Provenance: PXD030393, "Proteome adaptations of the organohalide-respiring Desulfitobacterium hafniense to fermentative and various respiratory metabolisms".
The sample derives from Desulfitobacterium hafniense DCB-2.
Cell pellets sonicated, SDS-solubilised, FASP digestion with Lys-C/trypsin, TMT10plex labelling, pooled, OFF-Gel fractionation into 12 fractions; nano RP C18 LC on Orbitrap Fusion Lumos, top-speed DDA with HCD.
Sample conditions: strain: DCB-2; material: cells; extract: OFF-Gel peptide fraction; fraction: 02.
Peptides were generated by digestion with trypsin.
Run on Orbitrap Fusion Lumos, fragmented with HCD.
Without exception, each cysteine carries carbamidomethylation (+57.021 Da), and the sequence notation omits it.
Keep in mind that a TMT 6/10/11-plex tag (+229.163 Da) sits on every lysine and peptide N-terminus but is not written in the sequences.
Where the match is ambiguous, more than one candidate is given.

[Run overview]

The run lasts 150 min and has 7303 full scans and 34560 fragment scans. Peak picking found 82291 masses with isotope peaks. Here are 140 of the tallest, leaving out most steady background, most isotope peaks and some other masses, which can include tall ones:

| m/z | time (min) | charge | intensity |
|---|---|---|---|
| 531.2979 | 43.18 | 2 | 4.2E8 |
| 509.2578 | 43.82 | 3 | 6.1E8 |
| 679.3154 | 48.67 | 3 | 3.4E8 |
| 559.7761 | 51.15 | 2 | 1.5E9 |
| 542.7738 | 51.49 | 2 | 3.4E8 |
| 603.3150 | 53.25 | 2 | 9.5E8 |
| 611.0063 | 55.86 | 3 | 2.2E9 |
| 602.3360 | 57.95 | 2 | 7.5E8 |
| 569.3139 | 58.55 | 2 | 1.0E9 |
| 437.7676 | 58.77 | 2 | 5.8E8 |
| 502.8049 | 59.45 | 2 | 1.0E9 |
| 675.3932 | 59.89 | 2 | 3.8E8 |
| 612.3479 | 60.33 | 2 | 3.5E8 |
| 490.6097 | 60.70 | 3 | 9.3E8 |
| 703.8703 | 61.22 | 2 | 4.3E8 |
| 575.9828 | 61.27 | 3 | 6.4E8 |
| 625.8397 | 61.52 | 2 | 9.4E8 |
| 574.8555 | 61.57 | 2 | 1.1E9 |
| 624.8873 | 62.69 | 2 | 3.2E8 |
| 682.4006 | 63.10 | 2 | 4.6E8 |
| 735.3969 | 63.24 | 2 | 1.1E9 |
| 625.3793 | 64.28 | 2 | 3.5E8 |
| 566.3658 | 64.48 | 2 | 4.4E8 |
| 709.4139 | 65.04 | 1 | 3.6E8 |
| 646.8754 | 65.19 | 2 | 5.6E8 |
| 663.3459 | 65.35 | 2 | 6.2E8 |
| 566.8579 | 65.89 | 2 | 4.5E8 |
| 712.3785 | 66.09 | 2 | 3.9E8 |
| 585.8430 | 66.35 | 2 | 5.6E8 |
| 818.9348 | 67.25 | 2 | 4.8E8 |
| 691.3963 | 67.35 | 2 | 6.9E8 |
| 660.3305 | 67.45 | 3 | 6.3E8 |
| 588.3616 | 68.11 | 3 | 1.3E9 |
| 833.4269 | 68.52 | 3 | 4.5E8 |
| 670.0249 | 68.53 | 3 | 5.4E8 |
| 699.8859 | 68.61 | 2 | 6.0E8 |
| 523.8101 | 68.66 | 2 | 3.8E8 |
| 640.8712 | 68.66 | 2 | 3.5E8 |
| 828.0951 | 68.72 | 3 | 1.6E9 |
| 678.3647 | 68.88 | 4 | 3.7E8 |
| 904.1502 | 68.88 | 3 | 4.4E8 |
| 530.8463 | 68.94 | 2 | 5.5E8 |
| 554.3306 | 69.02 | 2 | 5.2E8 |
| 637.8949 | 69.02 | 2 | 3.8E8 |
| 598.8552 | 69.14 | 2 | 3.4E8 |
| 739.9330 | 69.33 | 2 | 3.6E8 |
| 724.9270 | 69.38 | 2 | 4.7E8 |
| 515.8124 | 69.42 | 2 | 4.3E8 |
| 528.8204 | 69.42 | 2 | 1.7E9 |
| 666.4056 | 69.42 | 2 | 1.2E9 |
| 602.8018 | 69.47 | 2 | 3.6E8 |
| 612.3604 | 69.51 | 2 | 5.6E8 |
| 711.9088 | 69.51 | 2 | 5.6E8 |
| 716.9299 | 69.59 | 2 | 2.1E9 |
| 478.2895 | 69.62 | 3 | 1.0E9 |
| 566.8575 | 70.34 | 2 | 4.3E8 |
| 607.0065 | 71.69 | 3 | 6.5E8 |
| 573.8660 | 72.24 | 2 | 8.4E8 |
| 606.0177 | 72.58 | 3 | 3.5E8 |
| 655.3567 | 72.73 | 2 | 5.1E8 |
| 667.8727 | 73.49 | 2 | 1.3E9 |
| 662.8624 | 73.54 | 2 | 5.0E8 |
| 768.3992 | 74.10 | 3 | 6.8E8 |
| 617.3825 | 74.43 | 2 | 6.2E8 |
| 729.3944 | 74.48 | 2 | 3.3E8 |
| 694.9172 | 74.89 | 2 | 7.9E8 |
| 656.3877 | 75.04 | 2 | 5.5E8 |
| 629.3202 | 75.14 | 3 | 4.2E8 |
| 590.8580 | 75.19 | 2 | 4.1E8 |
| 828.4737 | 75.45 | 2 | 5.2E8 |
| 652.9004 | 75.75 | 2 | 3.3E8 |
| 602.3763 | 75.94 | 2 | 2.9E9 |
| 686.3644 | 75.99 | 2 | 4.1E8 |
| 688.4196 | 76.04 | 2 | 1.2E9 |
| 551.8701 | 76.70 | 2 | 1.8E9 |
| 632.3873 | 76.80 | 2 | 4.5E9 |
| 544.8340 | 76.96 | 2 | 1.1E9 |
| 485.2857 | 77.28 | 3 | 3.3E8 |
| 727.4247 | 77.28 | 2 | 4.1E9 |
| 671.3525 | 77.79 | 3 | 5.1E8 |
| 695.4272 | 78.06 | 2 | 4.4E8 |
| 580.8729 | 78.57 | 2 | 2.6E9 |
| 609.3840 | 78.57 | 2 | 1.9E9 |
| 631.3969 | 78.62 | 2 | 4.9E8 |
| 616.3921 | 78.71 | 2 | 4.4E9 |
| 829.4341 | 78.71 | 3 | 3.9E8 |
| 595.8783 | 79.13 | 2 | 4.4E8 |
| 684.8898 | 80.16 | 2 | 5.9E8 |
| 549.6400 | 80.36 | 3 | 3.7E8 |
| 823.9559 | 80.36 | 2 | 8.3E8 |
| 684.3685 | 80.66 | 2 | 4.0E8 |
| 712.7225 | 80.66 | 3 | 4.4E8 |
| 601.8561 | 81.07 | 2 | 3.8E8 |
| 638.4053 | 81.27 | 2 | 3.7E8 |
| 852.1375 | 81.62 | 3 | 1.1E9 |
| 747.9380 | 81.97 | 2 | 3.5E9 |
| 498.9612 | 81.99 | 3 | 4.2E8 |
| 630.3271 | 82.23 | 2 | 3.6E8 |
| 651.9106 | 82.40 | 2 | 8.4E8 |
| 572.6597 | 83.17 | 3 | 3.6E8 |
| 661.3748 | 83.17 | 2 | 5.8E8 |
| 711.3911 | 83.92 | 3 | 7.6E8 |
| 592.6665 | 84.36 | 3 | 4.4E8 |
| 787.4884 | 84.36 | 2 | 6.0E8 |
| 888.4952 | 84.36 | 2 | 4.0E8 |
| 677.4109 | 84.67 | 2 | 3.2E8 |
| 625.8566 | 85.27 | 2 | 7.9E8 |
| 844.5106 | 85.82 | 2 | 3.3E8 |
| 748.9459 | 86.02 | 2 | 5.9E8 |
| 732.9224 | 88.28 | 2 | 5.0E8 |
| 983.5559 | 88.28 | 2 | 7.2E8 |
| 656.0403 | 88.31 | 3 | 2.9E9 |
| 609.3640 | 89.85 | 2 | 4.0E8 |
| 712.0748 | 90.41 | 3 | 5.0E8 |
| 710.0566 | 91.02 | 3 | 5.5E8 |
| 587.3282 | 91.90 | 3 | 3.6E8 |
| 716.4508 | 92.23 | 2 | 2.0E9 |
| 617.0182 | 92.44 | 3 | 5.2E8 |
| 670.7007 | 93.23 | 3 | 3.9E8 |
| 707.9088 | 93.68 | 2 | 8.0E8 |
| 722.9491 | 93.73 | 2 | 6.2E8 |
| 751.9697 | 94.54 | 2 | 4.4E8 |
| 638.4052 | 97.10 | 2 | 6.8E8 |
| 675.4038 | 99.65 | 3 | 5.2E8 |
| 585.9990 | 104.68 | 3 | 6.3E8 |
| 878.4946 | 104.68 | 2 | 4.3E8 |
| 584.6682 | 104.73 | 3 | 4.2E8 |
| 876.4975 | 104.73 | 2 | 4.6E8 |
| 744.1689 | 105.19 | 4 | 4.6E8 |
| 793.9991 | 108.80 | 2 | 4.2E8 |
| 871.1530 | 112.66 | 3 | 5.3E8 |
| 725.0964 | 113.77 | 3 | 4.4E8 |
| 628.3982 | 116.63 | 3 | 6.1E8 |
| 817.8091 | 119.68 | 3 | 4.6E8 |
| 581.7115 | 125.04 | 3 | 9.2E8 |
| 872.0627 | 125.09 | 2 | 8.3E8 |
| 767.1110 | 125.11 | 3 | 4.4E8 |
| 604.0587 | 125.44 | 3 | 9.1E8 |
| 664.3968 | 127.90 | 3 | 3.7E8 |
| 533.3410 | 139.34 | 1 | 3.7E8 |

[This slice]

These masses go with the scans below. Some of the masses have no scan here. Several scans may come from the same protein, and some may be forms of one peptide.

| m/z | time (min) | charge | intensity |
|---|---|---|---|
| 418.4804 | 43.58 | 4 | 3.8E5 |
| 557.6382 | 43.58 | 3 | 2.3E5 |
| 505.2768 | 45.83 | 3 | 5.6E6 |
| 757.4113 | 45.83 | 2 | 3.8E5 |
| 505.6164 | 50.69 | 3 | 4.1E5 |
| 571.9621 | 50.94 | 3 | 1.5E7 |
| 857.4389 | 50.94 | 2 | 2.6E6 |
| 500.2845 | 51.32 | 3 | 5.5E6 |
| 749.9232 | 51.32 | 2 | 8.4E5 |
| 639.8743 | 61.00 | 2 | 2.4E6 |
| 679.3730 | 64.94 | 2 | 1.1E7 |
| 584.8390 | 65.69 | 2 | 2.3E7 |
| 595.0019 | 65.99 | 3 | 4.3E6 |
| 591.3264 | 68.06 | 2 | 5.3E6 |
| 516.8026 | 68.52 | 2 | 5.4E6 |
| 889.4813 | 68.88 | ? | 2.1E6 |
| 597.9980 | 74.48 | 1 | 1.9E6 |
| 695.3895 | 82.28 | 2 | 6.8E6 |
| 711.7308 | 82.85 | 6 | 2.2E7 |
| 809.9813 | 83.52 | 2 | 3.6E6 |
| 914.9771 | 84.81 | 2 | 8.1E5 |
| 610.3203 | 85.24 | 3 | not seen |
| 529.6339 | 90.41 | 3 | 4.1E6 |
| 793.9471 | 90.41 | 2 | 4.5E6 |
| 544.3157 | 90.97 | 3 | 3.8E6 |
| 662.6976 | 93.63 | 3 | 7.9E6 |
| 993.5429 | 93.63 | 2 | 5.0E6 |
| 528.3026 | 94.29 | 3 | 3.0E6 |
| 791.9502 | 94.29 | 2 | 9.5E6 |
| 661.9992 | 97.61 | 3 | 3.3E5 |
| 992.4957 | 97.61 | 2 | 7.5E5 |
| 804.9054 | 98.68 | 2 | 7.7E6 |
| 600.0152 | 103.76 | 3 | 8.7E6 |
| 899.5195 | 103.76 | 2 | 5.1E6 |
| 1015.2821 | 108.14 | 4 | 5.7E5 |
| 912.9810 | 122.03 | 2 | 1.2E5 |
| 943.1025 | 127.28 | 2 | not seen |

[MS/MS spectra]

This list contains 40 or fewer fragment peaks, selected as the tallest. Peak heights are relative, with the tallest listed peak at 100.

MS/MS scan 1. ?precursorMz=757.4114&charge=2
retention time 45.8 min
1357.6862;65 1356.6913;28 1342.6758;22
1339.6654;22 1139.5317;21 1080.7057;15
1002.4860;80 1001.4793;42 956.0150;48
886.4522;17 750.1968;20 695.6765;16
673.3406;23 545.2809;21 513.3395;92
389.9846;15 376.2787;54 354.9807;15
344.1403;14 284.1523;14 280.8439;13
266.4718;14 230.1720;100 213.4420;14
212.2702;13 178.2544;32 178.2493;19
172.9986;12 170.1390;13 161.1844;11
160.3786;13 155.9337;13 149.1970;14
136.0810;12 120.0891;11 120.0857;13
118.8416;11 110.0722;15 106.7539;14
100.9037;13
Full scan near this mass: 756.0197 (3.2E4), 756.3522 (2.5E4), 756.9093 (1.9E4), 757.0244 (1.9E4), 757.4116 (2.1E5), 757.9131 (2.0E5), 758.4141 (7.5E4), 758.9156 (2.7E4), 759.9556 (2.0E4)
Peptide: EEGQVNDHK, probability 98%
Peak annotations: 110.0722 [immonium H], 230.1720 [cleaved tag], 376.2787 [y1], 513.3395 [y2], 545.2809 [b3], 673.3406 [b4], 886.4522 [b6], 1001.4793 [b7]

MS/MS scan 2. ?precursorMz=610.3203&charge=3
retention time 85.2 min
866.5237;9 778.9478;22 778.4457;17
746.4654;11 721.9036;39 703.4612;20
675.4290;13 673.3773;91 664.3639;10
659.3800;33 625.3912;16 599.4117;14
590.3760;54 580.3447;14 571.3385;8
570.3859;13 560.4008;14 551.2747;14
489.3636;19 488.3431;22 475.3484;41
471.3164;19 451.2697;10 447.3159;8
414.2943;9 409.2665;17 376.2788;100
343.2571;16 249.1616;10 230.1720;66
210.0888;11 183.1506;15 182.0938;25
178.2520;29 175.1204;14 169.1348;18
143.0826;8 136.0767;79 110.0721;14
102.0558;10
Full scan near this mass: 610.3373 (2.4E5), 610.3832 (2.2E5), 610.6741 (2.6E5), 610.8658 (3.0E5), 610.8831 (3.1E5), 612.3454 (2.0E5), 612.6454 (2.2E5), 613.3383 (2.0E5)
Peptide: SSM[+15.9949]LETLQQDYIR, probability 90%
Peak annotations: 102.0558 [immonium E], 136.0767 [immonium Y], 175.1204 [y1], 230.1720 [cleaved tag], 451.2697 [y3], 551.2747 [b3], 664.3639 [b4]

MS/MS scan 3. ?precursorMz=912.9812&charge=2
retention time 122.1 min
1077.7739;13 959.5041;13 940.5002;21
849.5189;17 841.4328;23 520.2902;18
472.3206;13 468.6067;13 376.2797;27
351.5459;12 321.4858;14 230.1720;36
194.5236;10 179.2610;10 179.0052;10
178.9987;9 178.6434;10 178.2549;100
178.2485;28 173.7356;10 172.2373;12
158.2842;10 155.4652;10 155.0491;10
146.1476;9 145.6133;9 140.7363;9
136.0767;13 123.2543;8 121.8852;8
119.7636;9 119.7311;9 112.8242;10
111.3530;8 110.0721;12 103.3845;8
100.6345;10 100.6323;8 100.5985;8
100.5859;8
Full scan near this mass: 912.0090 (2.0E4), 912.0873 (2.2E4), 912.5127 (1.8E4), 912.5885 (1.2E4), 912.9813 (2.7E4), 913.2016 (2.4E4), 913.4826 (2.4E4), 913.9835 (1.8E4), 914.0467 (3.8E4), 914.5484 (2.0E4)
Peptide: not identified

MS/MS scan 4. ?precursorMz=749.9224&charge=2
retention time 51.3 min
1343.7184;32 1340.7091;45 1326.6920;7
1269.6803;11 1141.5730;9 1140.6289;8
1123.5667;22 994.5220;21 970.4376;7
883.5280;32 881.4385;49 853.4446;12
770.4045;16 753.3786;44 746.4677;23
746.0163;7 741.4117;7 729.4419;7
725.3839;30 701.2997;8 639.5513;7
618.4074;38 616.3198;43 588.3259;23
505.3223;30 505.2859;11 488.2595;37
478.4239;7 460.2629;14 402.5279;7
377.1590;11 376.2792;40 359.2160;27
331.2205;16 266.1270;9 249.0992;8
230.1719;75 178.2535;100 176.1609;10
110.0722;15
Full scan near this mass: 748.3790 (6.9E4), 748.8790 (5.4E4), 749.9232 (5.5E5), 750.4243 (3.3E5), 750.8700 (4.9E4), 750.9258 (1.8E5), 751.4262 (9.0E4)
Peptide: EEQHQLEK, probability 99%
Peak annotations: 110.0722 [immonium H], 230.1719 [cleaved tag], 266.1270 [internal QH], 331.2205 [a1], 359.2160 [b1], 376.2792 [y1], 460.2629 [a2], 488.2595 [b2], 505.3223 [y2], 588.3259 [a3], 616.3198 [b3], 618.4074 [y3], 725.3839 [a4], 729.4419 [y4-NH3], 741.4117 [precursor-NH3 2+], 746.4677 [y4], 753.3786 [b4], 853.4446 [a5], 881.4385 [b5], 883.5280 [y5], 994.5220 [b6], 1123.5667 [b7], 1140.6289 [y7]

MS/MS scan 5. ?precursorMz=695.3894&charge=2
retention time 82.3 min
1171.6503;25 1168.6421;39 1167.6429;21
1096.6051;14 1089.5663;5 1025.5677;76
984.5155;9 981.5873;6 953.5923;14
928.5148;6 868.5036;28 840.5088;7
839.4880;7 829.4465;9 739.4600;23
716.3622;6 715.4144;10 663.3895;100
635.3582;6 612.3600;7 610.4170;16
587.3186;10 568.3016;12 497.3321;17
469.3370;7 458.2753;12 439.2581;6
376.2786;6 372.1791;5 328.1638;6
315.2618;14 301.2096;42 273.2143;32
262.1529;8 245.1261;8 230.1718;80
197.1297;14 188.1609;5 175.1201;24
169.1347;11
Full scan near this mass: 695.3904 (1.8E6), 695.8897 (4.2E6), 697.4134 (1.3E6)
Peptide: APVIEEIM[+15.9949]SR, probability 99%
Peak annotations: 175.1201 [y1], 230.1718 [cleaved tag], 245.1261 [y2-NH3], 262.1529 [y2], 273.2143 [a1], 301.2096 [b1], 372.1791 [internal IEE], 439.2581 [internal PVIE], 458.2753 [y4-CH4SO], 469.3370 [a3], 497.3321 [b3], 568.3016 [internal PVIEE], 587.3186 [y5-CH4SO], 610.4170 [b4], 663.3895 [precursor-CH4SO 2+], 716.3622 [y6-CH4SO], 739.4600 [b5], 829.4465 [y7-CH4SO], 840.5088 [a6], 868.5036 [b6], 928.5148 [y8-CH4SO], 953.5923 [a7], 981.5873 [b7], 1025.5677 [y9-CH4SO], 1089.5663 [y9]

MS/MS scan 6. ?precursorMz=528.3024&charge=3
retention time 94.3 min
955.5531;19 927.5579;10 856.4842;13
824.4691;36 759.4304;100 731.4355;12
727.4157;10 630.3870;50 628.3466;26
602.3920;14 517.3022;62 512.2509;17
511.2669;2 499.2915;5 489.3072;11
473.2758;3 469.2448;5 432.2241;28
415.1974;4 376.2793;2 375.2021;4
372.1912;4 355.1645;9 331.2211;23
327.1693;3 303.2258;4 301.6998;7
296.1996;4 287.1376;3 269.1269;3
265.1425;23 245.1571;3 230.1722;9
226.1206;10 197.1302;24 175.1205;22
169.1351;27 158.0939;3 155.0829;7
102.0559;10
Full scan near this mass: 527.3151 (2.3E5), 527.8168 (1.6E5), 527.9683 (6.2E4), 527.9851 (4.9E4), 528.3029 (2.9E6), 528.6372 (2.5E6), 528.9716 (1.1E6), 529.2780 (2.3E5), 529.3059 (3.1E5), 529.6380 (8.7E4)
Peptide: TWIEPVVPGAER, probability 99%
Peak annotations: 102.0559 [immonium E], 155.0829 [internal PG], 158.0939 [y1-NH3], 169.1351 [internal PV-CO], 175.1205 [y1], 197.1302 [internal PV], 226.1206 [internal PGA], 230.1722 [cleaved tag], 265.1425 [y5 2+], 287.1376 [y2-NH3], 296.1996 [internal PVV], 303.2258 [a1], 331.2211 [b1], 355.1645 [internal PGAE], 375.2021 [y3], 415.1974 [y4-NH3], 432.2241 [y4], 489.3072 [a2], 499.2915 [b2-H2O], 511.2669 [y5-H2O], 512.2509 [y5-NH3], 517.3022 [b2], 602.3920 [a3], 628.3466 [y6], 630.3870 [b3], 727.4157 [y7], 731.4355 [a4], 759.4304 [b4], 824.4691 [y8], 856.4842 [b5], 927.5579 [a6], 955.5531 [b6]

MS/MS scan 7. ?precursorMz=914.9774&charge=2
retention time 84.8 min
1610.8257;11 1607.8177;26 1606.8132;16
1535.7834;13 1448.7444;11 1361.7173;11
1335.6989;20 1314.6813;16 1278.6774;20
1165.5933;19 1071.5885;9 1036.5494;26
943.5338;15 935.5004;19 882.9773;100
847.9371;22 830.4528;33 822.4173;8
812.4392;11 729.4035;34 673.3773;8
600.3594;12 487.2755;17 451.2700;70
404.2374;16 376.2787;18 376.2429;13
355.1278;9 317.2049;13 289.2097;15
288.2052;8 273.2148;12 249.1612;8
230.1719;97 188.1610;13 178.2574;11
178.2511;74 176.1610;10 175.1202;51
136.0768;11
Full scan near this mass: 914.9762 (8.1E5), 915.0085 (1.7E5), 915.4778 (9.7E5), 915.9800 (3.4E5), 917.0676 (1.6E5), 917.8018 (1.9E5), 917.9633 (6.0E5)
Peptide: SSM[+15.9949]LETLQQDYIR, probability 99%
Peak annotations: 136.0768 [immonium Y], 175.1202 [y1], 230.1719 [cleaved tag], 288.2052 [y2], 289.2097 [a1], 317.2049 [b1], 376.2429 [a2], 404.2374 [b2], 451.2700 [y3], 487.2755 [b3-CH4SO], 600.3594 [b4-CH4SO], 729.4035 [b5-CH4SO], 822.4173 [y6], 830.4528 [b6-CH4SO], 882.9773 [precursor-CH4SO 2+], 935.5004 [y7], 943.5338 [b7-CH4SO], 1036.5494 [y8], 1165.5933 [y9], 1278.6774 [y10], 1314.6813 [b10-CH4SO], 1361.7173 [y11-CH4SO], 1448.7444 [y12-CH4SO]

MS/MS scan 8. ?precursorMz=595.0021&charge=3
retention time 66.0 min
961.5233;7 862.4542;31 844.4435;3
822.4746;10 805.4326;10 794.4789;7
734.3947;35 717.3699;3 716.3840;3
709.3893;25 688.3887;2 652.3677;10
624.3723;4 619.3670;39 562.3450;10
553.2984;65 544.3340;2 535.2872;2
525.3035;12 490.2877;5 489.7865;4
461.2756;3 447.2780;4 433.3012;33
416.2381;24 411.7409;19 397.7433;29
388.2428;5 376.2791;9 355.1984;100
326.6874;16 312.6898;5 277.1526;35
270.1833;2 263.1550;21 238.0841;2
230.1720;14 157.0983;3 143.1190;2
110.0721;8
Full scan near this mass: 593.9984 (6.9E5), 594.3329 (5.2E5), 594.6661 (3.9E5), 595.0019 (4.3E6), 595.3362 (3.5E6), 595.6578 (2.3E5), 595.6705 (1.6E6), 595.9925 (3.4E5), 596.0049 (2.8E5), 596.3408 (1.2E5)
Peptide: GEHVGLVGAN[+0.9840]GEGK, probability 99%
Peak annotations: 110.0721 [immonium H], 157.0983 [internal VG], 230.1720 [cleaved tag], 270.1833 [internal VGL], 277.1526 [b3 2+], 326.6874 [b4 2+], 355.1984 [b5 2+], 376.2791 [y1], 388.2428 [a2], 411.7409 [b6 2+], 416.2381 [b2], 433.3012 [y2], 461.2756 [b7 2+], 489.7865 [b8 2+], 490.2877 [b8 2+ iso1], 525.3035 [b9 2+], 535.2872 [b3-H2O], 544.3340 [y3-H2O], 553.2984 [b3], 562.3450 [y3], 619.3670 [y4], 624.3723 [a4], 652.3677 [b4], 709.3893 [b5], 716.3840 [y5-H2O], 717.3699 [y5-NH3], 734.3947 [y5], 794.4789 [a6], 805.4326 [y6], 822.4746 [b6], 844.4435 [y7-H2O], 862.4542 [y7], 961.5233 [y8]

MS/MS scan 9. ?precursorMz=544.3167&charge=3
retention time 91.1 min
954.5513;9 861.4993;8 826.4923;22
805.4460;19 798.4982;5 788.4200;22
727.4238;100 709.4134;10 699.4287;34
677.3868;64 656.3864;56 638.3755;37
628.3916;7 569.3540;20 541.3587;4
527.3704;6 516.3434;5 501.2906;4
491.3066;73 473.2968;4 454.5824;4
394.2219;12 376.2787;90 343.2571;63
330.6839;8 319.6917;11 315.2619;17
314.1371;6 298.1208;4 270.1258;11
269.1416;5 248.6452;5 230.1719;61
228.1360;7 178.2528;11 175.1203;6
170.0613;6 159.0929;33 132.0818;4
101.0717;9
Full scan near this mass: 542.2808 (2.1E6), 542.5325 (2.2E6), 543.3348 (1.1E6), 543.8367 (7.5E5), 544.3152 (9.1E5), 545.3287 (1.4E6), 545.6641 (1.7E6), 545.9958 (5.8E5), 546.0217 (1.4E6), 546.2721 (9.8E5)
Peptide: LPESAVQWDK, probability 99%
Peak annotations: 101.0717 [immonium Q], 159.0929 [immonium W], 228.1360 [internal VQ], 230.1719 [cleaved tag], 314.1371 [internal PES], 315.2619 [a1], 330.6839 [y3-NH3 2+], 343.2571 [b1], 376.2787 [y1], 394.2219 [y4-H2O 2+], 473.2968 [y2-H2O], 491.3066 [y2], 541.3587 [a3], 569.3540 [b3], 628.3916 [a4], 638.3755 [b4-H2O], 656.3864 [b4], 677.3868 [y3], 699.4287 [a5], 709.4134 [b5-H2O], 727.4238 [b5], 788.4200 [y4-NH3], 798.4982 [a6], 805.4460 [y4], 826.4923 [b6], 954.5513 [b7]

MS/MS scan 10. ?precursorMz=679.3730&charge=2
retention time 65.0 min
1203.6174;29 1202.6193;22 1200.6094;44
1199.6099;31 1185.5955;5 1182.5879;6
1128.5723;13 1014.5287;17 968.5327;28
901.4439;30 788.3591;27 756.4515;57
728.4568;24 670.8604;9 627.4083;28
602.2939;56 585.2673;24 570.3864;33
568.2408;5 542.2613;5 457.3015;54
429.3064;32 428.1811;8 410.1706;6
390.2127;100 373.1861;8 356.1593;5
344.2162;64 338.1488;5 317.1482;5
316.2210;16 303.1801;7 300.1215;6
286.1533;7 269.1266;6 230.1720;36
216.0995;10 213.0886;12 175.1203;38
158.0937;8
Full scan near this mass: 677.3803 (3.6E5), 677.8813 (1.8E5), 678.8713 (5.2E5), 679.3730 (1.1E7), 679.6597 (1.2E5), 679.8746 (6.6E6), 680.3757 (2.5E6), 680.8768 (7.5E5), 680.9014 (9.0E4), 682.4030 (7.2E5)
Peptide: NIIGEPDSQR, probability 99%
Peak annotations: 158.0937 [y1-NH3], 175.1203 [y1], 213.0886 [internal PD], 216.0995 [internal SQ], 230.1720 [cleaved tag], 286.1533 [y2-NH3], 300.1215 [internal PDS], 303.1801 [y2], 316.2210 [a1], 344.2162 [b1], 373.1861 [y3-NH3], 390.2127 [y3], 428.1811 [internal PDSQ], 429.3064 [a2], 457.3015 [b2], 570.3864 [b3], 585.2673 [y5-NH3], 602.2939 [y5], 627.4083 [b4], 670.8604 [precursor-NH3 2+], 728.4568 [a5], 756.4515 [b5], 788.3591 [y7], 901.4439 [y8], 968.5327 [b7], 1014.5287 [y9]

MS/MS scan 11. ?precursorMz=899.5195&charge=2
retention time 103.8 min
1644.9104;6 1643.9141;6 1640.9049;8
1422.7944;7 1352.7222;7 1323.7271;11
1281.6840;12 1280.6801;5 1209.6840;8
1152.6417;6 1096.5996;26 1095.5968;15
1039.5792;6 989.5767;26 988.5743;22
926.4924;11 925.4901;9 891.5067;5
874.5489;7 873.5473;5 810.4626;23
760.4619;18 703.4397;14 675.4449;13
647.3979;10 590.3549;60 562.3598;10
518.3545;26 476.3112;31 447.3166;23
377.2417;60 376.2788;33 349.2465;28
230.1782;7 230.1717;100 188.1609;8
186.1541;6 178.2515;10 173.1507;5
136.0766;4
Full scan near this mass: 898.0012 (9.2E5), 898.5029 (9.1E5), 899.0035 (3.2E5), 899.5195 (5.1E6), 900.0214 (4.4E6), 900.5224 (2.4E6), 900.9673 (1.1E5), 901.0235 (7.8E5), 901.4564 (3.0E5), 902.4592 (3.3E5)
Peptide: FVNIGLDYEAAK, probability 99%
Peak annotations: 136.0766 [immonium Y], 230.1717 [cleaved tag], 349.2465 [a1], 376.2788 [y1], 377.2417 [b1], 447.3166 [y2], 476.3112 [b2], 518.3545 [y3], 562.3598 [a3], 590.3549 [b3], 647.3979 [y4], 675.4449 [a4], 703.4397 [b4], 760.4619 [b5], 810.4626 [y5], 873.5473 [b6], 925.4901 [y6], 926.4924 [y6 iso1], 988.5743 [b7], 989.5767 [b7 iso1], 1095.5968 [y8], 1280.6801 [b9]

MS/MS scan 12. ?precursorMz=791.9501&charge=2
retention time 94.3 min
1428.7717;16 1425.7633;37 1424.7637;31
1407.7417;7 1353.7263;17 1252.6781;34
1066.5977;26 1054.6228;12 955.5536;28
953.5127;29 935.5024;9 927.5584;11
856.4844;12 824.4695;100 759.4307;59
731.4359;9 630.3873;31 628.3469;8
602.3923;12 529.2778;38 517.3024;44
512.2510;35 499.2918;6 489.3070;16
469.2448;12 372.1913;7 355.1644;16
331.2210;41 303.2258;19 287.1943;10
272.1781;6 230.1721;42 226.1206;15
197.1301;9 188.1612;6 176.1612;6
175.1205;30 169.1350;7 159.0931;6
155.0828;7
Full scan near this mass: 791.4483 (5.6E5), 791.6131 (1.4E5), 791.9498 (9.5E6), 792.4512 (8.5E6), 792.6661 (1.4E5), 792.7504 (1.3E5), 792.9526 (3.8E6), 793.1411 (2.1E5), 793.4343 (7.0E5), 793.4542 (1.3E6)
Same neutral mass as scan 6, at another charge and at about the same time. The peaks in common include scan 6's b2, b3, b4, b5, b6, y1, y6 and y8.
Peptide: TWIEPVVPGAER, probability 99%
Peak annotations: 155.0828 [internal PG], 159.0931 [immonium W], 169.1350 [internal PV-CO], 175.1205 [y1], 197.1301 [internal PV], 226.1206 [internal PGA], 230.1721 [cleaved tag], 303.2258 [a1], 331.2210 [b1], 355.1644 [internal PGAE], 489.3070 [a2], 499.2918 [b2-H2O], 512.2510 [y5-NH3], 517.3024 [b2], 529.2778 [y5], 602.3923 [a3], 628.3469 [y6], 630.3873 [b3], 731.4359 [a4], 759.4307 [b4], 824.4695 [y8], 856.4844 [b5], 927.5584 [a6], 935.5024 [y9-H2O], 953.5127 [y9], 955.5536 [b6], 1054.6228 [b7], 1066.5977 [y10], 1252.6781 [y11]

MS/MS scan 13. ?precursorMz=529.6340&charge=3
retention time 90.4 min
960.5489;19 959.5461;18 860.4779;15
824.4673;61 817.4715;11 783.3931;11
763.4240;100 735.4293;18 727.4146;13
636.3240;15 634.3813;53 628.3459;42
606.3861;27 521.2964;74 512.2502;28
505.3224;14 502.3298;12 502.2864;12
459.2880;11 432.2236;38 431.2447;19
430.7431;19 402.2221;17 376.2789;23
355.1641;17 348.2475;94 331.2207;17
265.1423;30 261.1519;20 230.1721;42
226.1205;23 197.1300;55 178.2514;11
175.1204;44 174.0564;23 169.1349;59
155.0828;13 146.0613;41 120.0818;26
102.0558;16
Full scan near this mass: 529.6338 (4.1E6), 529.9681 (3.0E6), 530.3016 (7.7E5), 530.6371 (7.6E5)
Compared with scan 12, the neutral mass is about 3.99 Da heavier. The peaks in common include that scan's b1, y1, y6 and y8. Shifted by that mass: scan 12's b2 to 521.2964, b3 to 634.3813, b4 to 763.4240, b5 to 860.4779, b6 to 959.5461.
Peptide: TW[+3.9949]IEPVVPGAER, probability 90%
Peak annotations: 102.0558 [immonium E], 155.0828 [internal PG], 169.1349 [internal PV-CO], 175.1204 [y1], 197.1300 [internal PV], 226.1205 [internal PGA], 230.1721 [cleaved tag], 265.1423 [y5 2+], 331.2207 [b1], 355.1641 [internal PGAE], 432.2236 [y4], 512.2502 [y5-NH3], 521.2964 [b2], 606.3861 [a3], 628.3459 [y6], 634.3813 [b3], 727.4146 [y7], 735.4293 [a4], 763.4240 [b4], 824.4673 [y8], 860.4779 [b5], 959.5461 [b6], 960.5489 [b6 iso1]

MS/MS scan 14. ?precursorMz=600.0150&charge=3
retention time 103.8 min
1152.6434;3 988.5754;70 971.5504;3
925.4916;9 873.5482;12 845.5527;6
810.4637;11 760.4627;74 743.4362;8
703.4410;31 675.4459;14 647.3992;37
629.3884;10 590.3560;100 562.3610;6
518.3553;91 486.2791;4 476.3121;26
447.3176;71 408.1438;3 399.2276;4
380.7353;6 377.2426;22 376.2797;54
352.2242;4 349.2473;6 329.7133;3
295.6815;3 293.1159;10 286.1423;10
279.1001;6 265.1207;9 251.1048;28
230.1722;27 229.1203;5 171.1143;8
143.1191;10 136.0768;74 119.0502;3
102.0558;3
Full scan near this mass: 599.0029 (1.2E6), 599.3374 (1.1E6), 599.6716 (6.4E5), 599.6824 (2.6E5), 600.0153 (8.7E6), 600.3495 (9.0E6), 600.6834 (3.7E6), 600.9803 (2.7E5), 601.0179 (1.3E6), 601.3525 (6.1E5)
The same neutral mass as scan 11, at another charge and at about the same time. Shared peaks include scan 11's b6, b7, y1, y2, y3, y4, y5 and y6.
Peptide: FVNIGLDYEAAK, probability 99%
Peak annotations: 102.0558 [immonium E], 136.0768 [immonium Y], 143.1191 [internal IG-CO], 171.1143 [internal IG], 229.1203 [internal LD], 230.1722 [cleaved tag], 251.1048 [internal DY-CO], 265.1207 [internal YE-CO], 279.1001 [internal DY], 286.1423 [internal GLD], 293.1159 [internal YE], 349.2473 [a1], 376.2797 [y1], 377.2426 [b1], 399.2276 [internal IGLD], 408.1438 [internal DYE], 447.3176 [y2], 476.3121 [b2], 518.3553 [y3], 562.3610 [a3], 590.3560 [b3], 629.3884 [y4-H2O], 647.3992 [y4], 675.4459 [a4], 703.4410 [b4], 743.4362 [b5-NH3], 760.4627 [b5], 810.4637 [y5], 845.5527 [a6], 873.5482 [b6], 925.4916 [y6], 971.5504 [b7-NH3], 988.5754 [b7]

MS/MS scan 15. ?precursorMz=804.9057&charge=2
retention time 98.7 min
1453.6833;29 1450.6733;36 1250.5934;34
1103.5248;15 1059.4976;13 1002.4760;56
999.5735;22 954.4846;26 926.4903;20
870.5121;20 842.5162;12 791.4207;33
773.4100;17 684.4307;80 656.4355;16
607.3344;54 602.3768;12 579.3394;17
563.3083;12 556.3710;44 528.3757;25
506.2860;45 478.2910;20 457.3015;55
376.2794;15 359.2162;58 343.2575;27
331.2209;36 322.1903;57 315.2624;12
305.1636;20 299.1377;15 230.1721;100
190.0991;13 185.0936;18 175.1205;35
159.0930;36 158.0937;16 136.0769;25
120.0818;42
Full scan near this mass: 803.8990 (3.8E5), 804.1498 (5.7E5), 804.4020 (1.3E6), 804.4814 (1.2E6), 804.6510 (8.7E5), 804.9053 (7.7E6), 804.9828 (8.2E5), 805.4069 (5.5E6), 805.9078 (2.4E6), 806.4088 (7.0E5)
Peptide: EFTPSYFGEFR, probability 99%
Peak annotations: 120.0818 [immonium F], 136.0769 [immonium Y], 158.0937 [y1-NH3], 175.1205 [y1], 185.0936 [internal PS], 230.1721 [cleaved tag], 305.1636 [y2-NH3], 322.1903 [y2], 331.2209 [a1], 359.2162 [b1], 478.2910 [a2], 506.2860 [b2], 579.3394 [a3], 607.3344 [b3], 773.4100 [b5-H2O], 791.4207 [b5], 926.4903 [a6], 954.4846 [b6], 1002.4760 [y8], 1103.5248 [y9], 1250.5934 [y10]

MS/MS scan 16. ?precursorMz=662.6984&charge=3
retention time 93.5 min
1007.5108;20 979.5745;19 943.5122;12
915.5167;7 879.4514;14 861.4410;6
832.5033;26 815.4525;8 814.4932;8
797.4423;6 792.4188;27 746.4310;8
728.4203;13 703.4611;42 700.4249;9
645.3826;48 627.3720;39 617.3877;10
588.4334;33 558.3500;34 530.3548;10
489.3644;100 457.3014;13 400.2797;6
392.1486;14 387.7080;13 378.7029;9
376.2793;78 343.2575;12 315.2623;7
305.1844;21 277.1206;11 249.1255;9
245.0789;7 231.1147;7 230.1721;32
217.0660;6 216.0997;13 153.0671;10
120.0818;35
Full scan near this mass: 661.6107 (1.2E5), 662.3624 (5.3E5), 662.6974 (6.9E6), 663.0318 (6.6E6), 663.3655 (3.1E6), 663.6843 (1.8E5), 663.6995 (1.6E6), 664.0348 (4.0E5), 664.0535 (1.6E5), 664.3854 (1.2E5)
Peptide: IGGTSM[+15.9949]SQFEDVLK, probability 99%
Peak annotations: 120.0818 [immonium F], 216.0997 [internal SQ], 230.1721 [cleaved tag], 245.0789 [internal ED], 249.1255 [internal FE-CO], 277.1206 [internal FE], 315.2623 [a1], 343.2575 [b1], 376.2793 [y1], 392.1486 [internal FED], 400.2797 [b2], 457.3014 [b3], 489.3644 [y2], 530.3548 [a4], 558.3500 [b4], 588.4334 [y3], 617.3877 [a5], 627.3720 [b5-H2O], 645.3826 [b5], 703.4611 [y4], 728.4203 [b6-CH4SO], 792.4188 [b6], 814.4932 [y5-H2O], 815.4525 [b7-CH4SO], 832.5033 [y5], 861.4410 [b7-H2O], 879.4514 [b7], 943.5122 [b8-CH4SO], 979.5745 [y6], 1007.5108 [b8]

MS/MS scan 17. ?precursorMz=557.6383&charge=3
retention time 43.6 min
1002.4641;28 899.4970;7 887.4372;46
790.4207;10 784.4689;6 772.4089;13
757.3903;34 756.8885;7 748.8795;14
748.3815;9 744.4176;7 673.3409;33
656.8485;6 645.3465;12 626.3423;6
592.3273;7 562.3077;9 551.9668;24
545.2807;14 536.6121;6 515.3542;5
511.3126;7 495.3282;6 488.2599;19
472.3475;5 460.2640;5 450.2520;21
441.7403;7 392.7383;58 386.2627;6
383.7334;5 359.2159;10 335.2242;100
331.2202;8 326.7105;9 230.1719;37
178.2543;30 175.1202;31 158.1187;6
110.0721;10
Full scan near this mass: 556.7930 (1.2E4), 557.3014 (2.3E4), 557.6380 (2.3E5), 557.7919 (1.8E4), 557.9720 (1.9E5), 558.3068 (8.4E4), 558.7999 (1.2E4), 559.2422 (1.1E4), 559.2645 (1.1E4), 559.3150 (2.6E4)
Peptide: EEGQVN[+0.9840]DHKR, probability 99%
Peak annotations: 110.0721 [immonium H], 175.1202 [y1], 230.1719 [cleaved tag], 326.7105 [y3-NH3 2+], 331.2202 [a1], 335.2242 [y3 2+], 359.2159 [b1], 383.7334 [y4-H2O 2+], 392.7383 [y4 2+], 441.7403 [y5-NH3 2+], 450.2520 [y5 2+], 460.2640 [a2], 488.2599 [b2], 495.3282 [internal HK], 515.3542 [y2-NH3], 545.2807 [b3], 551.9668 [precursor-NH3 3+], 592.3273 [y8 2+], 645.3465 [a4], 656.8485 [y9 2+], 673.3409 [b4], 744.4176 [a5], 772.4089 [b5], 784.4689 [y4], 887.4372 [b6], 899.4970 [y5], 1002.4641 [b7]

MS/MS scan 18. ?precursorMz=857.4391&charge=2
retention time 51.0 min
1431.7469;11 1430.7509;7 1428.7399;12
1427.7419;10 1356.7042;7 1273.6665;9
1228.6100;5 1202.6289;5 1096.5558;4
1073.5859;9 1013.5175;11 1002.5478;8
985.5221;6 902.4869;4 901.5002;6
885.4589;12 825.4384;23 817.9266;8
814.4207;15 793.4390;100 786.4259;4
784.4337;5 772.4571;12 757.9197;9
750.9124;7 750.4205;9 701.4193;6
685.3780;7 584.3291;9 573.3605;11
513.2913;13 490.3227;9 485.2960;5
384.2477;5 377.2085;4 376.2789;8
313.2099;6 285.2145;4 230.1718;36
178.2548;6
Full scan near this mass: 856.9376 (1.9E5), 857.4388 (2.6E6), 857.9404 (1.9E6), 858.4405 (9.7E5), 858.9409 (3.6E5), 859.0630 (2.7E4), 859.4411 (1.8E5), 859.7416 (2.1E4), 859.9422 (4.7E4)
Peptide: M[+15.9949]AEATEAQM[+15.9949]NK, probability 90%
Peak annotations: 230.1718 [cleaved tag], 376.2789 [y1], 377.2085 [b1], 384.2477 [b2-CH4SO], 490.3227 [y2], 701.4193 [y4-CH4SO], 772.4571 [y5-CH4SO], 901.5002 [y6-CH4SO], 1002.5478 [y7-CH4SO], 1073.5859 [y8-CH4SO], 1202.6289 [y9-CH4SO], 1273.6665 [y10-CH4SO]

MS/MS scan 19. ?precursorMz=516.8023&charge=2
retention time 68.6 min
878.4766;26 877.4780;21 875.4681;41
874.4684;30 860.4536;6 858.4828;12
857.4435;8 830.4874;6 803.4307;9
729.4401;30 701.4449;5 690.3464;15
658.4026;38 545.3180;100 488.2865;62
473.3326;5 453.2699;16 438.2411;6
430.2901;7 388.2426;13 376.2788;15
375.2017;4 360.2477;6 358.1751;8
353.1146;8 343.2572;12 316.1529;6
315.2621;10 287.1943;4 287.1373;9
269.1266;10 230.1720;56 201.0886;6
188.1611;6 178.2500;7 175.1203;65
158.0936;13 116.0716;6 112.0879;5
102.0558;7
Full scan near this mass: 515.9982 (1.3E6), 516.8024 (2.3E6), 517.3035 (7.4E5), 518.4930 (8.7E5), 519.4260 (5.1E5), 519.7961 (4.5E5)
Peptide: LSDIAER, probability 99%
Peak annotations: 102.0558 [immonium E], 112.0879 [immonium R-NH3], 158.0936 [y1-NH3], 175.1203 [y1], 201.0886 [internal AE], 230.1720 [cleaved tag], 287.1373 [y2-NH3], 315.2621 [a1], 316.1529 [internal SDI], 343.2572 [b1], 358.1751 [y3-NH3], 375.2017 [y3], 430.2901 [b2], 488.2865 [y4], 545.3180 [b3], 658.4026 [b4], 690.3464 [y6], 701.4449 [a5], 729.4401 [b5], 830.4874 [a6], 858.4828 [b6]

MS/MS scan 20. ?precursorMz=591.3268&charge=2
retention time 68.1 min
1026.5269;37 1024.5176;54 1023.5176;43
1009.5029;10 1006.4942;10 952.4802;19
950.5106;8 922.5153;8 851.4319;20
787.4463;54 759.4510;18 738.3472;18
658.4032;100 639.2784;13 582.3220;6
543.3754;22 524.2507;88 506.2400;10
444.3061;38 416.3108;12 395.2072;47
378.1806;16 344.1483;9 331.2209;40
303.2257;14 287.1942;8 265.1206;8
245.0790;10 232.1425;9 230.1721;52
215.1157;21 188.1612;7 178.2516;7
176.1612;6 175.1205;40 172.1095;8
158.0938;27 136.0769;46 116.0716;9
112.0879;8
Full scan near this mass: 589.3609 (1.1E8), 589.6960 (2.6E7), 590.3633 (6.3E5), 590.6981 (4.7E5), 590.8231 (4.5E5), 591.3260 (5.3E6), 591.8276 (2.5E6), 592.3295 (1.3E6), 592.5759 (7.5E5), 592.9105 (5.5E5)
Peptide: TDEIVYGR, probability 50%; alternatively anything else, probability 50%
Peak annotations: 112.0879 [immonium R-NH3], 136.0769 [immonium Y], 158.0938 [y1-NH3], 175.1205 [y1], 215.1157 [y2-NH3], 230.1721 [cleaved tag], 232.1425 [y2], 303.2257 [a1], 331.2209 [b1], 378.1806 [y3-NH3], 395.2072 [y3], 582.3220 [precursor-H2O 2+], 759.4510 [a5], 787.4463 [b5], 851.4319 [y7], 922.5153 [a6], 950.5106 [b6]

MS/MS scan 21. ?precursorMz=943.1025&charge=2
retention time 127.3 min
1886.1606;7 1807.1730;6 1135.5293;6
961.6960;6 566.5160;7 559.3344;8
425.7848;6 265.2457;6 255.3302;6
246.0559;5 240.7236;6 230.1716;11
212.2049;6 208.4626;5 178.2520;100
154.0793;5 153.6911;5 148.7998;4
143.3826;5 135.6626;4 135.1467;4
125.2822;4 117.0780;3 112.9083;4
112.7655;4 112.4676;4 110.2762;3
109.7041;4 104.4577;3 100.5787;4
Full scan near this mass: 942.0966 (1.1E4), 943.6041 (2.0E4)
Peptide: unassigned

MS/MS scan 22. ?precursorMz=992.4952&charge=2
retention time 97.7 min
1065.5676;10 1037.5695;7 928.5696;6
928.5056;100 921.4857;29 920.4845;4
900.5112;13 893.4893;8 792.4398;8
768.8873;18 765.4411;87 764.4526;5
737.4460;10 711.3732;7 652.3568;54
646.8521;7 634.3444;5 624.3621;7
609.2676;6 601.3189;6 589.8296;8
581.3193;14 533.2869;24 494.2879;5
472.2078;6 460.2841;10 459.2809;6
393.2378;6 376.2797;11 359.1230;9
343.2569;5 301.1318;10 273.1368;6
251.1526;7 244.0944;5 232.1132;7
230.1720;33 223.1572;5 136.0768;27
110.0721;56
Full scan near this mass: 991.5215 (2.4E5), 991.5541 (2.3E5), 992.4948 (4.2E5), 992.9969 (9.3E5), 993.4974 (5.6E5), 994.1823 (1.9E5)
Peptide: YTSAIYHLNEDLCVG, probability 99%
Peak annotations: 110.0721 [immonium H], 136.0768 [immonium Y], 223.1572 [internal HL-CO], 230.1720 [cleaved tag], 244.0944 [internal NE], 251.1526 [internal HL], 273.1368 [internal YH-CO], 301.1318 [internal YH], 359.1230 [internal NED], 393.2378 [b1], 472.2078 [internal LNED], 494.2879 [b2], 533.2869 [b7 2+], 581.3193 [b3], 589.8296 [b8 2+], 624.3621 [a4], 634.3444 [b4-H2O], 646.8521 [b9 2+], 652.3568 [b4], 711.3732 [b10 2+], 737.4460 [a5], 765.4411 [b5], 768.8873 [b11 2+], 900.5112 [a6], 928.5056 [b6], 1037.5695 [a7], 1065.5676 [b7]

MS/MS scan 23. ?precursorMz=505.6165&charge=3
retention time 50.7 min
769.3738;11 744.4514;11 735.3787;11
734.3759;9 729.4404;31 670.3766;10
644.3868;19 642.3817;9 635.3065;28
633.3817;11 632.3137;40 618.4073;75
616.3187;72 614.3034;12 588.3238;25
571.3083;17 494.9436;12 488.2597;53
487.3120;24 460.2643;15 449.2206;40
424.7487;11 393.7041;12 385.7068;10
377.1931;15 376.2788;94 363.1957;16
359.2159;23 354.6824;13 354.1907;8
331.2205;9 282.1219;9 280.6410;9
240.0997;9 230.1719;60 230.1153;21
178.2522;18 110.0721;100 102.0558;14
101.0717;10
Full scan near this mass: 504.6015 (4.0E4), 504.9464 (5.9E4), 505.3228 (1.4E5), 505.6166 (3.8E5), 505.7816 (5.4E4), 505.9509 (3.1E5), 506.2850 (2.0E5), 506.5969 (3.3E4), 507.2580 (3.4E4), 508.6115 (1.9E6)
Against scan 4, this peptide measures about 16.00 Da heavier. Shared peaks include that scan's b1, b2, b3, y1 and y3. Moved by the same mass: that scan's b4 to 769.3738.
Peptide: EEQH[+15.9949]QLEK, probability 65%; alternatively anything else, probability 35%
Peak annotations: 101.0717 [immonium Q], 102.0558 [immonium E], 110.0721 [immonium H], 230.1719 [cleaved tag], 282.1219 [internal QH[+15.9949]], 331.2205 [a1], 359.2159 [b1], 376.2788 [y1], 449.2206 [b5 2+], 460.2643 [a2], 487.3120 [y2-H2O], 488.2597 [b2], 588.3238 [a3], 616.3187 [b3], 618.4073 [y3], 729.4404 [y4-NH3], 769.3738 [b4]

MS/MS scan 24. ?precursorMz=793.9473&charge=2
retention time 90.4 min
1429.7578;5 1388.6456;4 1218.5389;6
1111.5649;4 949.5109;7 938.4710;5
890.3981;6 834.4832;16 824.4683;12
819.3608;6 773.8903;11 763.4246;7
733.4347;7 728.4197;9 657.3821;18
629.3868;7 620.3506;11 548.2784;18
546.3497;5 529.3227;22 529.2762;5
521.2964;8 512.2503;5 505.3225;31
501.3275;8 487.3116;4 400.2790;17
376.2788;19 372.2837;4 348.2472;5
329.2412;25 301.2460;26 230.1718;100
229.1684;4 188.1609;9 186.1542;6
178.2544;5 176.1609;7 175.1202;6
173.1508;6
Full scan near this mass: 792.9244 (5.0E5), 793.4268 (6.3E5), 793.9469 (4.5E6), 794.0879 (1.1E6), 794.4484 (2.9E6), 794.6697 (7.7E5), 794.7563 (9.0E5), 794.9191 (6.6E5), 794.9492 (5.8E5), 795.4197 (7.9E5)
Peptide: TW[+3.9949]IEPVVPGAER, probability 40%; alternatively anything else, probability 60%
Peak annotations: 175.1202 [y1], 230.1718 [cleaved tag], 512.2503 [y5-NH3], 521.2964 [b2], 529.2762 [y5], 763.4246 [b4], 824.4683 [y8]

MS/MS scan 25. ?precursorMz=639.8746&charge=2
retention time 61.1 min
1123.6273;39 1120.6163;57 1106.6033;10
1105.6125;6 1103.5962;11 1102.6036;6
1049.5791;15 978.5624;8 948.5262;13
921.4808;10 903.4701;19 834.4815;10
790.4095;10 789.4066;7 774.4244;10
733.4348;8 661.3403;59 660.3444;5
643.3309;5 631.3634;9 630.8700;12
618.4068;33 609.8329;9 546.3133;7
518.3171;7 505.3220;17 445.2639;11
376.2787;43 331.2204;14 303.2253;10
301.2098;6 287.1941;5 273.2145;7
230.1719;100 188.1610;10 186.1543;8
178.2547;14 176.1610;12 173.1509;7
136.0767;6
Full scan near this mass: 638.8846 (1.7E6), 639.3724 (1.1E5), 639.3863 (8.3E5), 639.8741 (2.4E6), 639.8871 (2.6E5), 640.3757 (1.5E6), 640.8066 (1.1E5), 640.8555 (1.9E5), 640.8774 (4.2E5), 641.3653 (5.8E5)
Peptide: TNTDLEK, probability 99%
Peak annotations: 230.1719 [cleaved tag], 303.2253 [a1], 331.2204 [b1], 376.2787 [y1], 445.2639 [b2], 505.3220 [y2], 518.3171 [a3], 546.3133 [b3], 618.4068 [y3], 630.8700 [precursor-H2O 2+], 631.3634 [precursor-NH3 2+], 643.3309 [b4-H2O], 661.3403 [b4], 733.4348 [y4], 774.4244 [b5], 834.4815 [y5], 903.4701 [b6], 948.5262 [y6]

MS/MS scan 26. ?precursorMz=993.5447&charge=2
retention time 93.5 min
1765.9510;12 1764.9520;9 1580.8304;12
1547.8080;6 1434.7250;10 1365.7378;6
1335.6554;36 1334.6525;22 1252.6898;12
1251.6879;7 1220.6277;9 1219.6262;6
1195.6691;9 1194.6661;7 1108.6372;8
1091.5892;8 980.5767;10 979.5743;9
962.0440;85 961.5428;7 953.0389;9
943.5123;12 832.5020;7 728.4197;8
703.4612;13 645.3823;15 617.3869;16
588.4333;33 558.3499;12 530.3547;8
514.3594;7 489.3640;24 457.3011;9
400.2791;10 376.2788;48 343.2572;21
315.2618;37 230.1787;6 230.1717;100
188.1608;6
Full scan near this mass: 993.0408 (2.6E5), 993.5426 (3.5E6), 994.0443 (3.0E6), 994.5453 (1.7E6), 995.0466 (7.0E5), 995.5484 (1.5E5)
The same neutral mass as scan 16, in a different charge state and at about the same time. The peaks in common include that scan's b4, b5, y1, y2, y3, y4, y5 and y6.
Peptide: IGGTSM[+15.9949]SQFEDVLK, probability 99%
Peak annotations: 230.1717 [cleaved tag], 315.2618 [a1], 343.2572 [b1], 376.2788 [y1], 400.2791 [b2], 457.3011 [b3], 489.3640 [y2], 530.3547 [a4], 558.3499 [b4], 588.4333 [y3], 617.3869 [a5], 645.3823 [b5], 703.4612 [y4], 728.4197 [b6-CH4SO], 832.5020 [y5], 943.5123 [b8-CH4SO], 961.5428 [precursor-CH4SO 2+], 979.5743 [y6], 980.5767 [y6 iso1], 1194.6661 [y8], 1195.6691 [y8 iso1], 1219.6262 [b10-CH4SO], 1334.6525 [b11-CH4SO]

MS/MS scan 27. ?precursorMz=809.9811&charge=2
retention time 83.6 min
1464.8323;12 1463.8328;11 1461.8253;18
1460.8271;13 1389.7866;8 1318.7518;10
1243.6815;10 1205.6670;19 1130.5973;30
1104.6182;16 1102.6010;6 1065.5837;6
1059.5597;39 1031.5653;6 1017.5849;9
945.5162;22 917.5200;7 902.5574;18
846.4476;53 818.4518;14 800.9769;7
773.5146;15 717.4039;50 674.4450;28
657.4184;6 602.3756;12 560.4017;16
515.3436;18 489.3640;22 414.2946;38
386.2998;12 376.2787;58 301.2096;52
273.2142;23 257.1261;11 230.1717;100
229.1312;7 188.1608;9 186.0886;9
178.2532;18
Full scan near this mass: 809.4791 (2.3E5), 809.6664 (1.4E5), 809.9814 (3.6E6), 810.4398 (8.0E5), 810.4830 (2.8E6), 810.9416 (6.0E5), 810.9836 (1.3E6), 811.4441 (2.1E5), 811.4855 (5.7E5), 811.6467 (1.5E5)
Peptide: ALTSDEVNALK, probability 99%
Peak annotations: 186.0886 [internal NA], 230.1717 [cleaved tag], 273.2142 [a1], 301.2096 [b1], 376.2787 [y1], 386.2998 [a2], 414.2946 [b2], 489.3640 [y2], 515.3436 [b3], 560.4017 [y3], 602.3756 [b4], 657.4184 [y4-NH3], 674.4450 [y4], 717.4039 [b5], 773.5146 [y5], 800.9769 [precursor-H2O 2+], 818.4518 [a6], 846.4476 [b6], 902.5574 [y6], 917.5200 [a7], 945.5162 [b7], 1017.5849 [y7], 1031.5653 [a8], 1059.5597 [b8], 1102.6010 [a9], 1104.6182 [y8], 1130.5973 [b9], 1205.6670 [y9], 1243.6815 [b10], 1318.7518 [y10]

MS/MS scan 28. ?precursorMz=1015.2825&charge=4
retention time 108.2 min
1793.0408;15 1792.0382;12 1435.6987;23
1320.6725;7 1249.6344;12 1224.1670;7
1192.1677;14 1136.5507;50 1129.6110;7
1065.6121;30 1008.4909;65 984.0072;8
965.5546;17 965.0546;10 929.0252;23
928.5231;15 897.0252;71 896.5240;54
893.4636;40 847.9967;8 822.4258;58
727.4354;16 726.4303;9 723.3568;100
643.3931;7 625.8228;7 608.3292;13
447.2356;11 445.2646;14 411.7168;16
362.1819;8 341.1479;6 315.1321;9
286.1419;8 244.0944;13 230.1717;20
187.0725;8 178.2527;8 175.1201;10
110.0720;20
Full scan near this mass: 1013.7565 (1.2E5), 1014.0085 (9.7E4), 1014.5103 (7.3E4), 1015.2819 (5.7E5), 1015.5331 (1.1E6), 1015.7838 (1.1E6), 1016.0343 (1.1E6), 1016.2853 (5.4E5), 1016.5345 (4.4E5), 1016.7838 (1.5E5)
Peptide: TNYDVADQLADIGM[+15.9949]EAIHPNASKPLEM[+15.9949]AGINLR, probability 90%
Peak annotations: 110.0720 [immonium H], 175.1201 [y1], 187.0725 [internal AD], 230.1717 [cleaved tag], 244.0944 [internal DQ], 286.1419 [internal DVA], 315.1321 [internal ADQ], 445.2646 [b2], 608.3292 [b3], 643.3931 [y6], 723.3568 [b4], 726.4303 [y7-CH4SO], 727.4354 [internal PNASK], 822.4258 [b5], 893.4636 [b6], 896.5240 [y15-CH4SO 2+], 897.0252 [y15-CH4SO 2+ iso1], 928.5231 [y15 2+], 929.0252 [y15 2+ iso1], 1008.4909 [b7], 1065.6121 [y10-CH4SO], 1129.6110 [y10], 1136.5507 [b8], 1249.6344 [b9], 1320.6725 [b10], 1435.6987 [b11], 1792.0382 [y15-CH4SO], 1793.0408 [y15-CH4SO iso1]

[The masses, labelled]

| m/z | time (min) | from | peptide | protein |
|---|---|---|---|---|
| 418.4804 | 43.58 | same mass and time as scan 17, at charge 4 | EEGQVN[+0.9840]DHKR | DnaA N-terminal domain-containing protein (B8FRB2) |
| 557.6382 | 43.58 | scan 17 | EEGQVN[+0.9840]DHKR | DnaA N-terminal domain-containing protein (B8FRB2) |
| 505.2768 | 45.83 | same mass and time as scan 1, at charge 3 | EEGQVNDHK | DnaA N-terminal domain-containing protein (B8FRB2) |
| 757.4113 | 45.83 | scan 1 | EEGQVNDHK | DnaA N-terminal domain-containing protein (B8FRB2) |
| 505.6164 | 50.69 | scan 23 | EEQH[+15.9949]QLEK (uncertain) | Uncharacterized protein (B8FV49), if the peptide is right |
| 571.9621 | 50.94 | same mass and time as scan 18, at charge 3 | M[+15.9949]AEATEAQM[+15.9949]NK | ABC transporter related (B8G096) |
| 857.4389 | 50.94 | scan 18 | M[+15.9949]AEATEAQM[+15.9949]NK | ABC transporter related (B8G096) |
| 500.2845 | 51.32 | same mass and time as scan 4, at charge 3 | EEQHQLEK | Uncharacterized protein (B8FV49) |
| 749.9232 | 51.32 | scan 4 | EEQHQLEK | Uncharacterized protein (B8FV49) |
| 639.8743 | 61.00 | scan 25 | TNTDLEK | Uncharacterized protein (B8FV49) |
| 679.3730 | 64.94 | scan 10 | NIIGEPDSQR | aspartate kinase (B8G1K9) |
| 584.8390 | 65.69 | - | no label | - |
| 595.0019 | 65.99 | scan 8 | GEHVGLVGAN[+0.9840]GEGK | ABC transporter related (B8G096) |
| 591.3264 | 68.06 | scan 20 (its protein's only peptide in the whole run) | TDEIVYGR (only a guess) | RNA methyltransferase, TrmH family, group 3 (B8G1U5), if the peptide is right (rests on one peptide) |
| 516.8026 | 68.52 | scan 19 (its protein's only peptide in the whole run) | LSDIAER | Formate C-acetyltransferase (B8G1R0) (rests on one peptide) |
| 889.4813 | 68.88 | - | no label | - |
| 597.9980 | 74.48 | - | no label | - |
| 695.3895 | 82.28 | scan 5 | APVIEEIM[+15.9949]SR | Binding-protein-dependent transport systems inner membrane component (B8G1Z8) |
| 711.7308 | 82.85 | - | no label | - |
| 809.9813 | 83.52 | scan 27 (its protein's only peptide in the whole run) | ALTSDEVNALK | Ferripyochelin binding protein (Fbp) (B8G281) (rests on one peptide) |
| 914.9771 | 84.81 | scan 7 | SSM[+15.9949]LETLQQDYIR | Binding-protein-dependent transport systems inner membrane component (B8G1Z8) |
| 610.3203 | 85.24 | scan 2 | SSM[+15.9949]LETLQQDYIR | Binding-protein-dependent transport systems inner membrane component (B8G1Z8) |
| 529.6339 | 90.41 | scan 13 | TW[+3.9949]IEPVVPGAER | DnaA N-terminal domain-containing protein (B8FRB2) |
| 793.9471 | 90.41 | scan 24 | TW[+3.9949]IEPVVPGAER (only a guess) | DnaA N-terminal domain-containing protein (B8FRB2), if the peptide is right |
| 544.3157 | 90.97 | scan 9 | LPESAVQWDK | CRISPR-associated protein Cas5 (B8FSK6) |
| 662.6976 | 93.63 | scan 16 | IGGTSM[+15.9949]SQFEDVLK | aspartate kinase (B8G1K9) |
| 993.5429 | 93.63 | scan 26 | IGGTSM[+15.9949]SQFEDVLK | aspartate kinase (B8G1K9) |
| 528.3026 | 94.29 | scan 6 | TWIEPVVPGAER | DnaA N-terminal domain-containing protein (B8FRB2) |
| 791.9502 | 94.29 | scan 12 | TWIEPVVPGAER | DnaA N-terminal domain-containing protein (B8FRB2) |
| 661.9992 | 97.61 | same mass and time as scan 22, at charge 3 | YTSAIYHLNEDLCVG | aspartate kinase (B8G1K9) |
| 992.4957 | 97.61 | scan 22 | YTSAIYHLNEDLCVG | aspartate kinase (B8G1K9) |
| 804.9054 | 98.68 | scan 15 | EFTPSYFGEFR | CRISPR-associated protein Cas5 (B8FSK6) |
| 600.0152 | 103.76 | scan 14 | FVNIGLDYEAAK | aspartate kinase (B8G1K9) |
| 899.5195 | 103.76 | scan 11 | FVNIGLDYEAAK | aspartate kinase (B8G1K9) |
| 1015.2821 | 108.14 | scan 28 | TNYDVADQLADIGM[+15.9949]EAIHPNASKPLEM[+15.9949]AGINLR | aspartate kinase (B8G1K9) |
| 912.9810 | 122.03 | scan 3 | no label | - |
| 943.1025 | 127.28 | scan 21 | no label | - |

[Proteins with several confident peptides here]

- Scans 1, 6, 12, 13 and 17: 3 peptides of DnaA N-terminal domain-containing protein (Dhaf_1987, B8FRB2). These scans cover residues 35-46 and 88-97 of its 146 residues. Scan 24 may belong here too.
- Scans 2, 5 and 7: 2 peptides of Binding-protein-dependent transport systems inner membrane component (Dhaf_0454, B8G1Z8). These scans cover residues 85-94 and 222-234 of its 335 residues.
- Scans 4 and 25: 2 peptides of Uncharacterized protein (Dhaf_0629, B8FV49). These scans cover residues 193-199 and 237-244 of its 528 residues. Scan 23 may belong here too.
- Scans 8 and 18: 2 peptides of ABC transporter related (Dhaf_3134, B8G096). These scans cover residues 29-42 and 108-118 of its 518 residues.
- Scans 9 and 15: 2 peptides of CRISPR-associated protein Cas5 (Dhaf_2183, B8FSK6). These scans cover residues 117-126 and 158-168 of its 224 residues.
- Scans 10, 11, 14, 16, 22, 26 and 28: 5 peptides of aspartate kinase (Dhaf_3243, B8G1K9). These scans cover residues 7-30, 88-99, 259-291 and 446-460 of its 460 residues.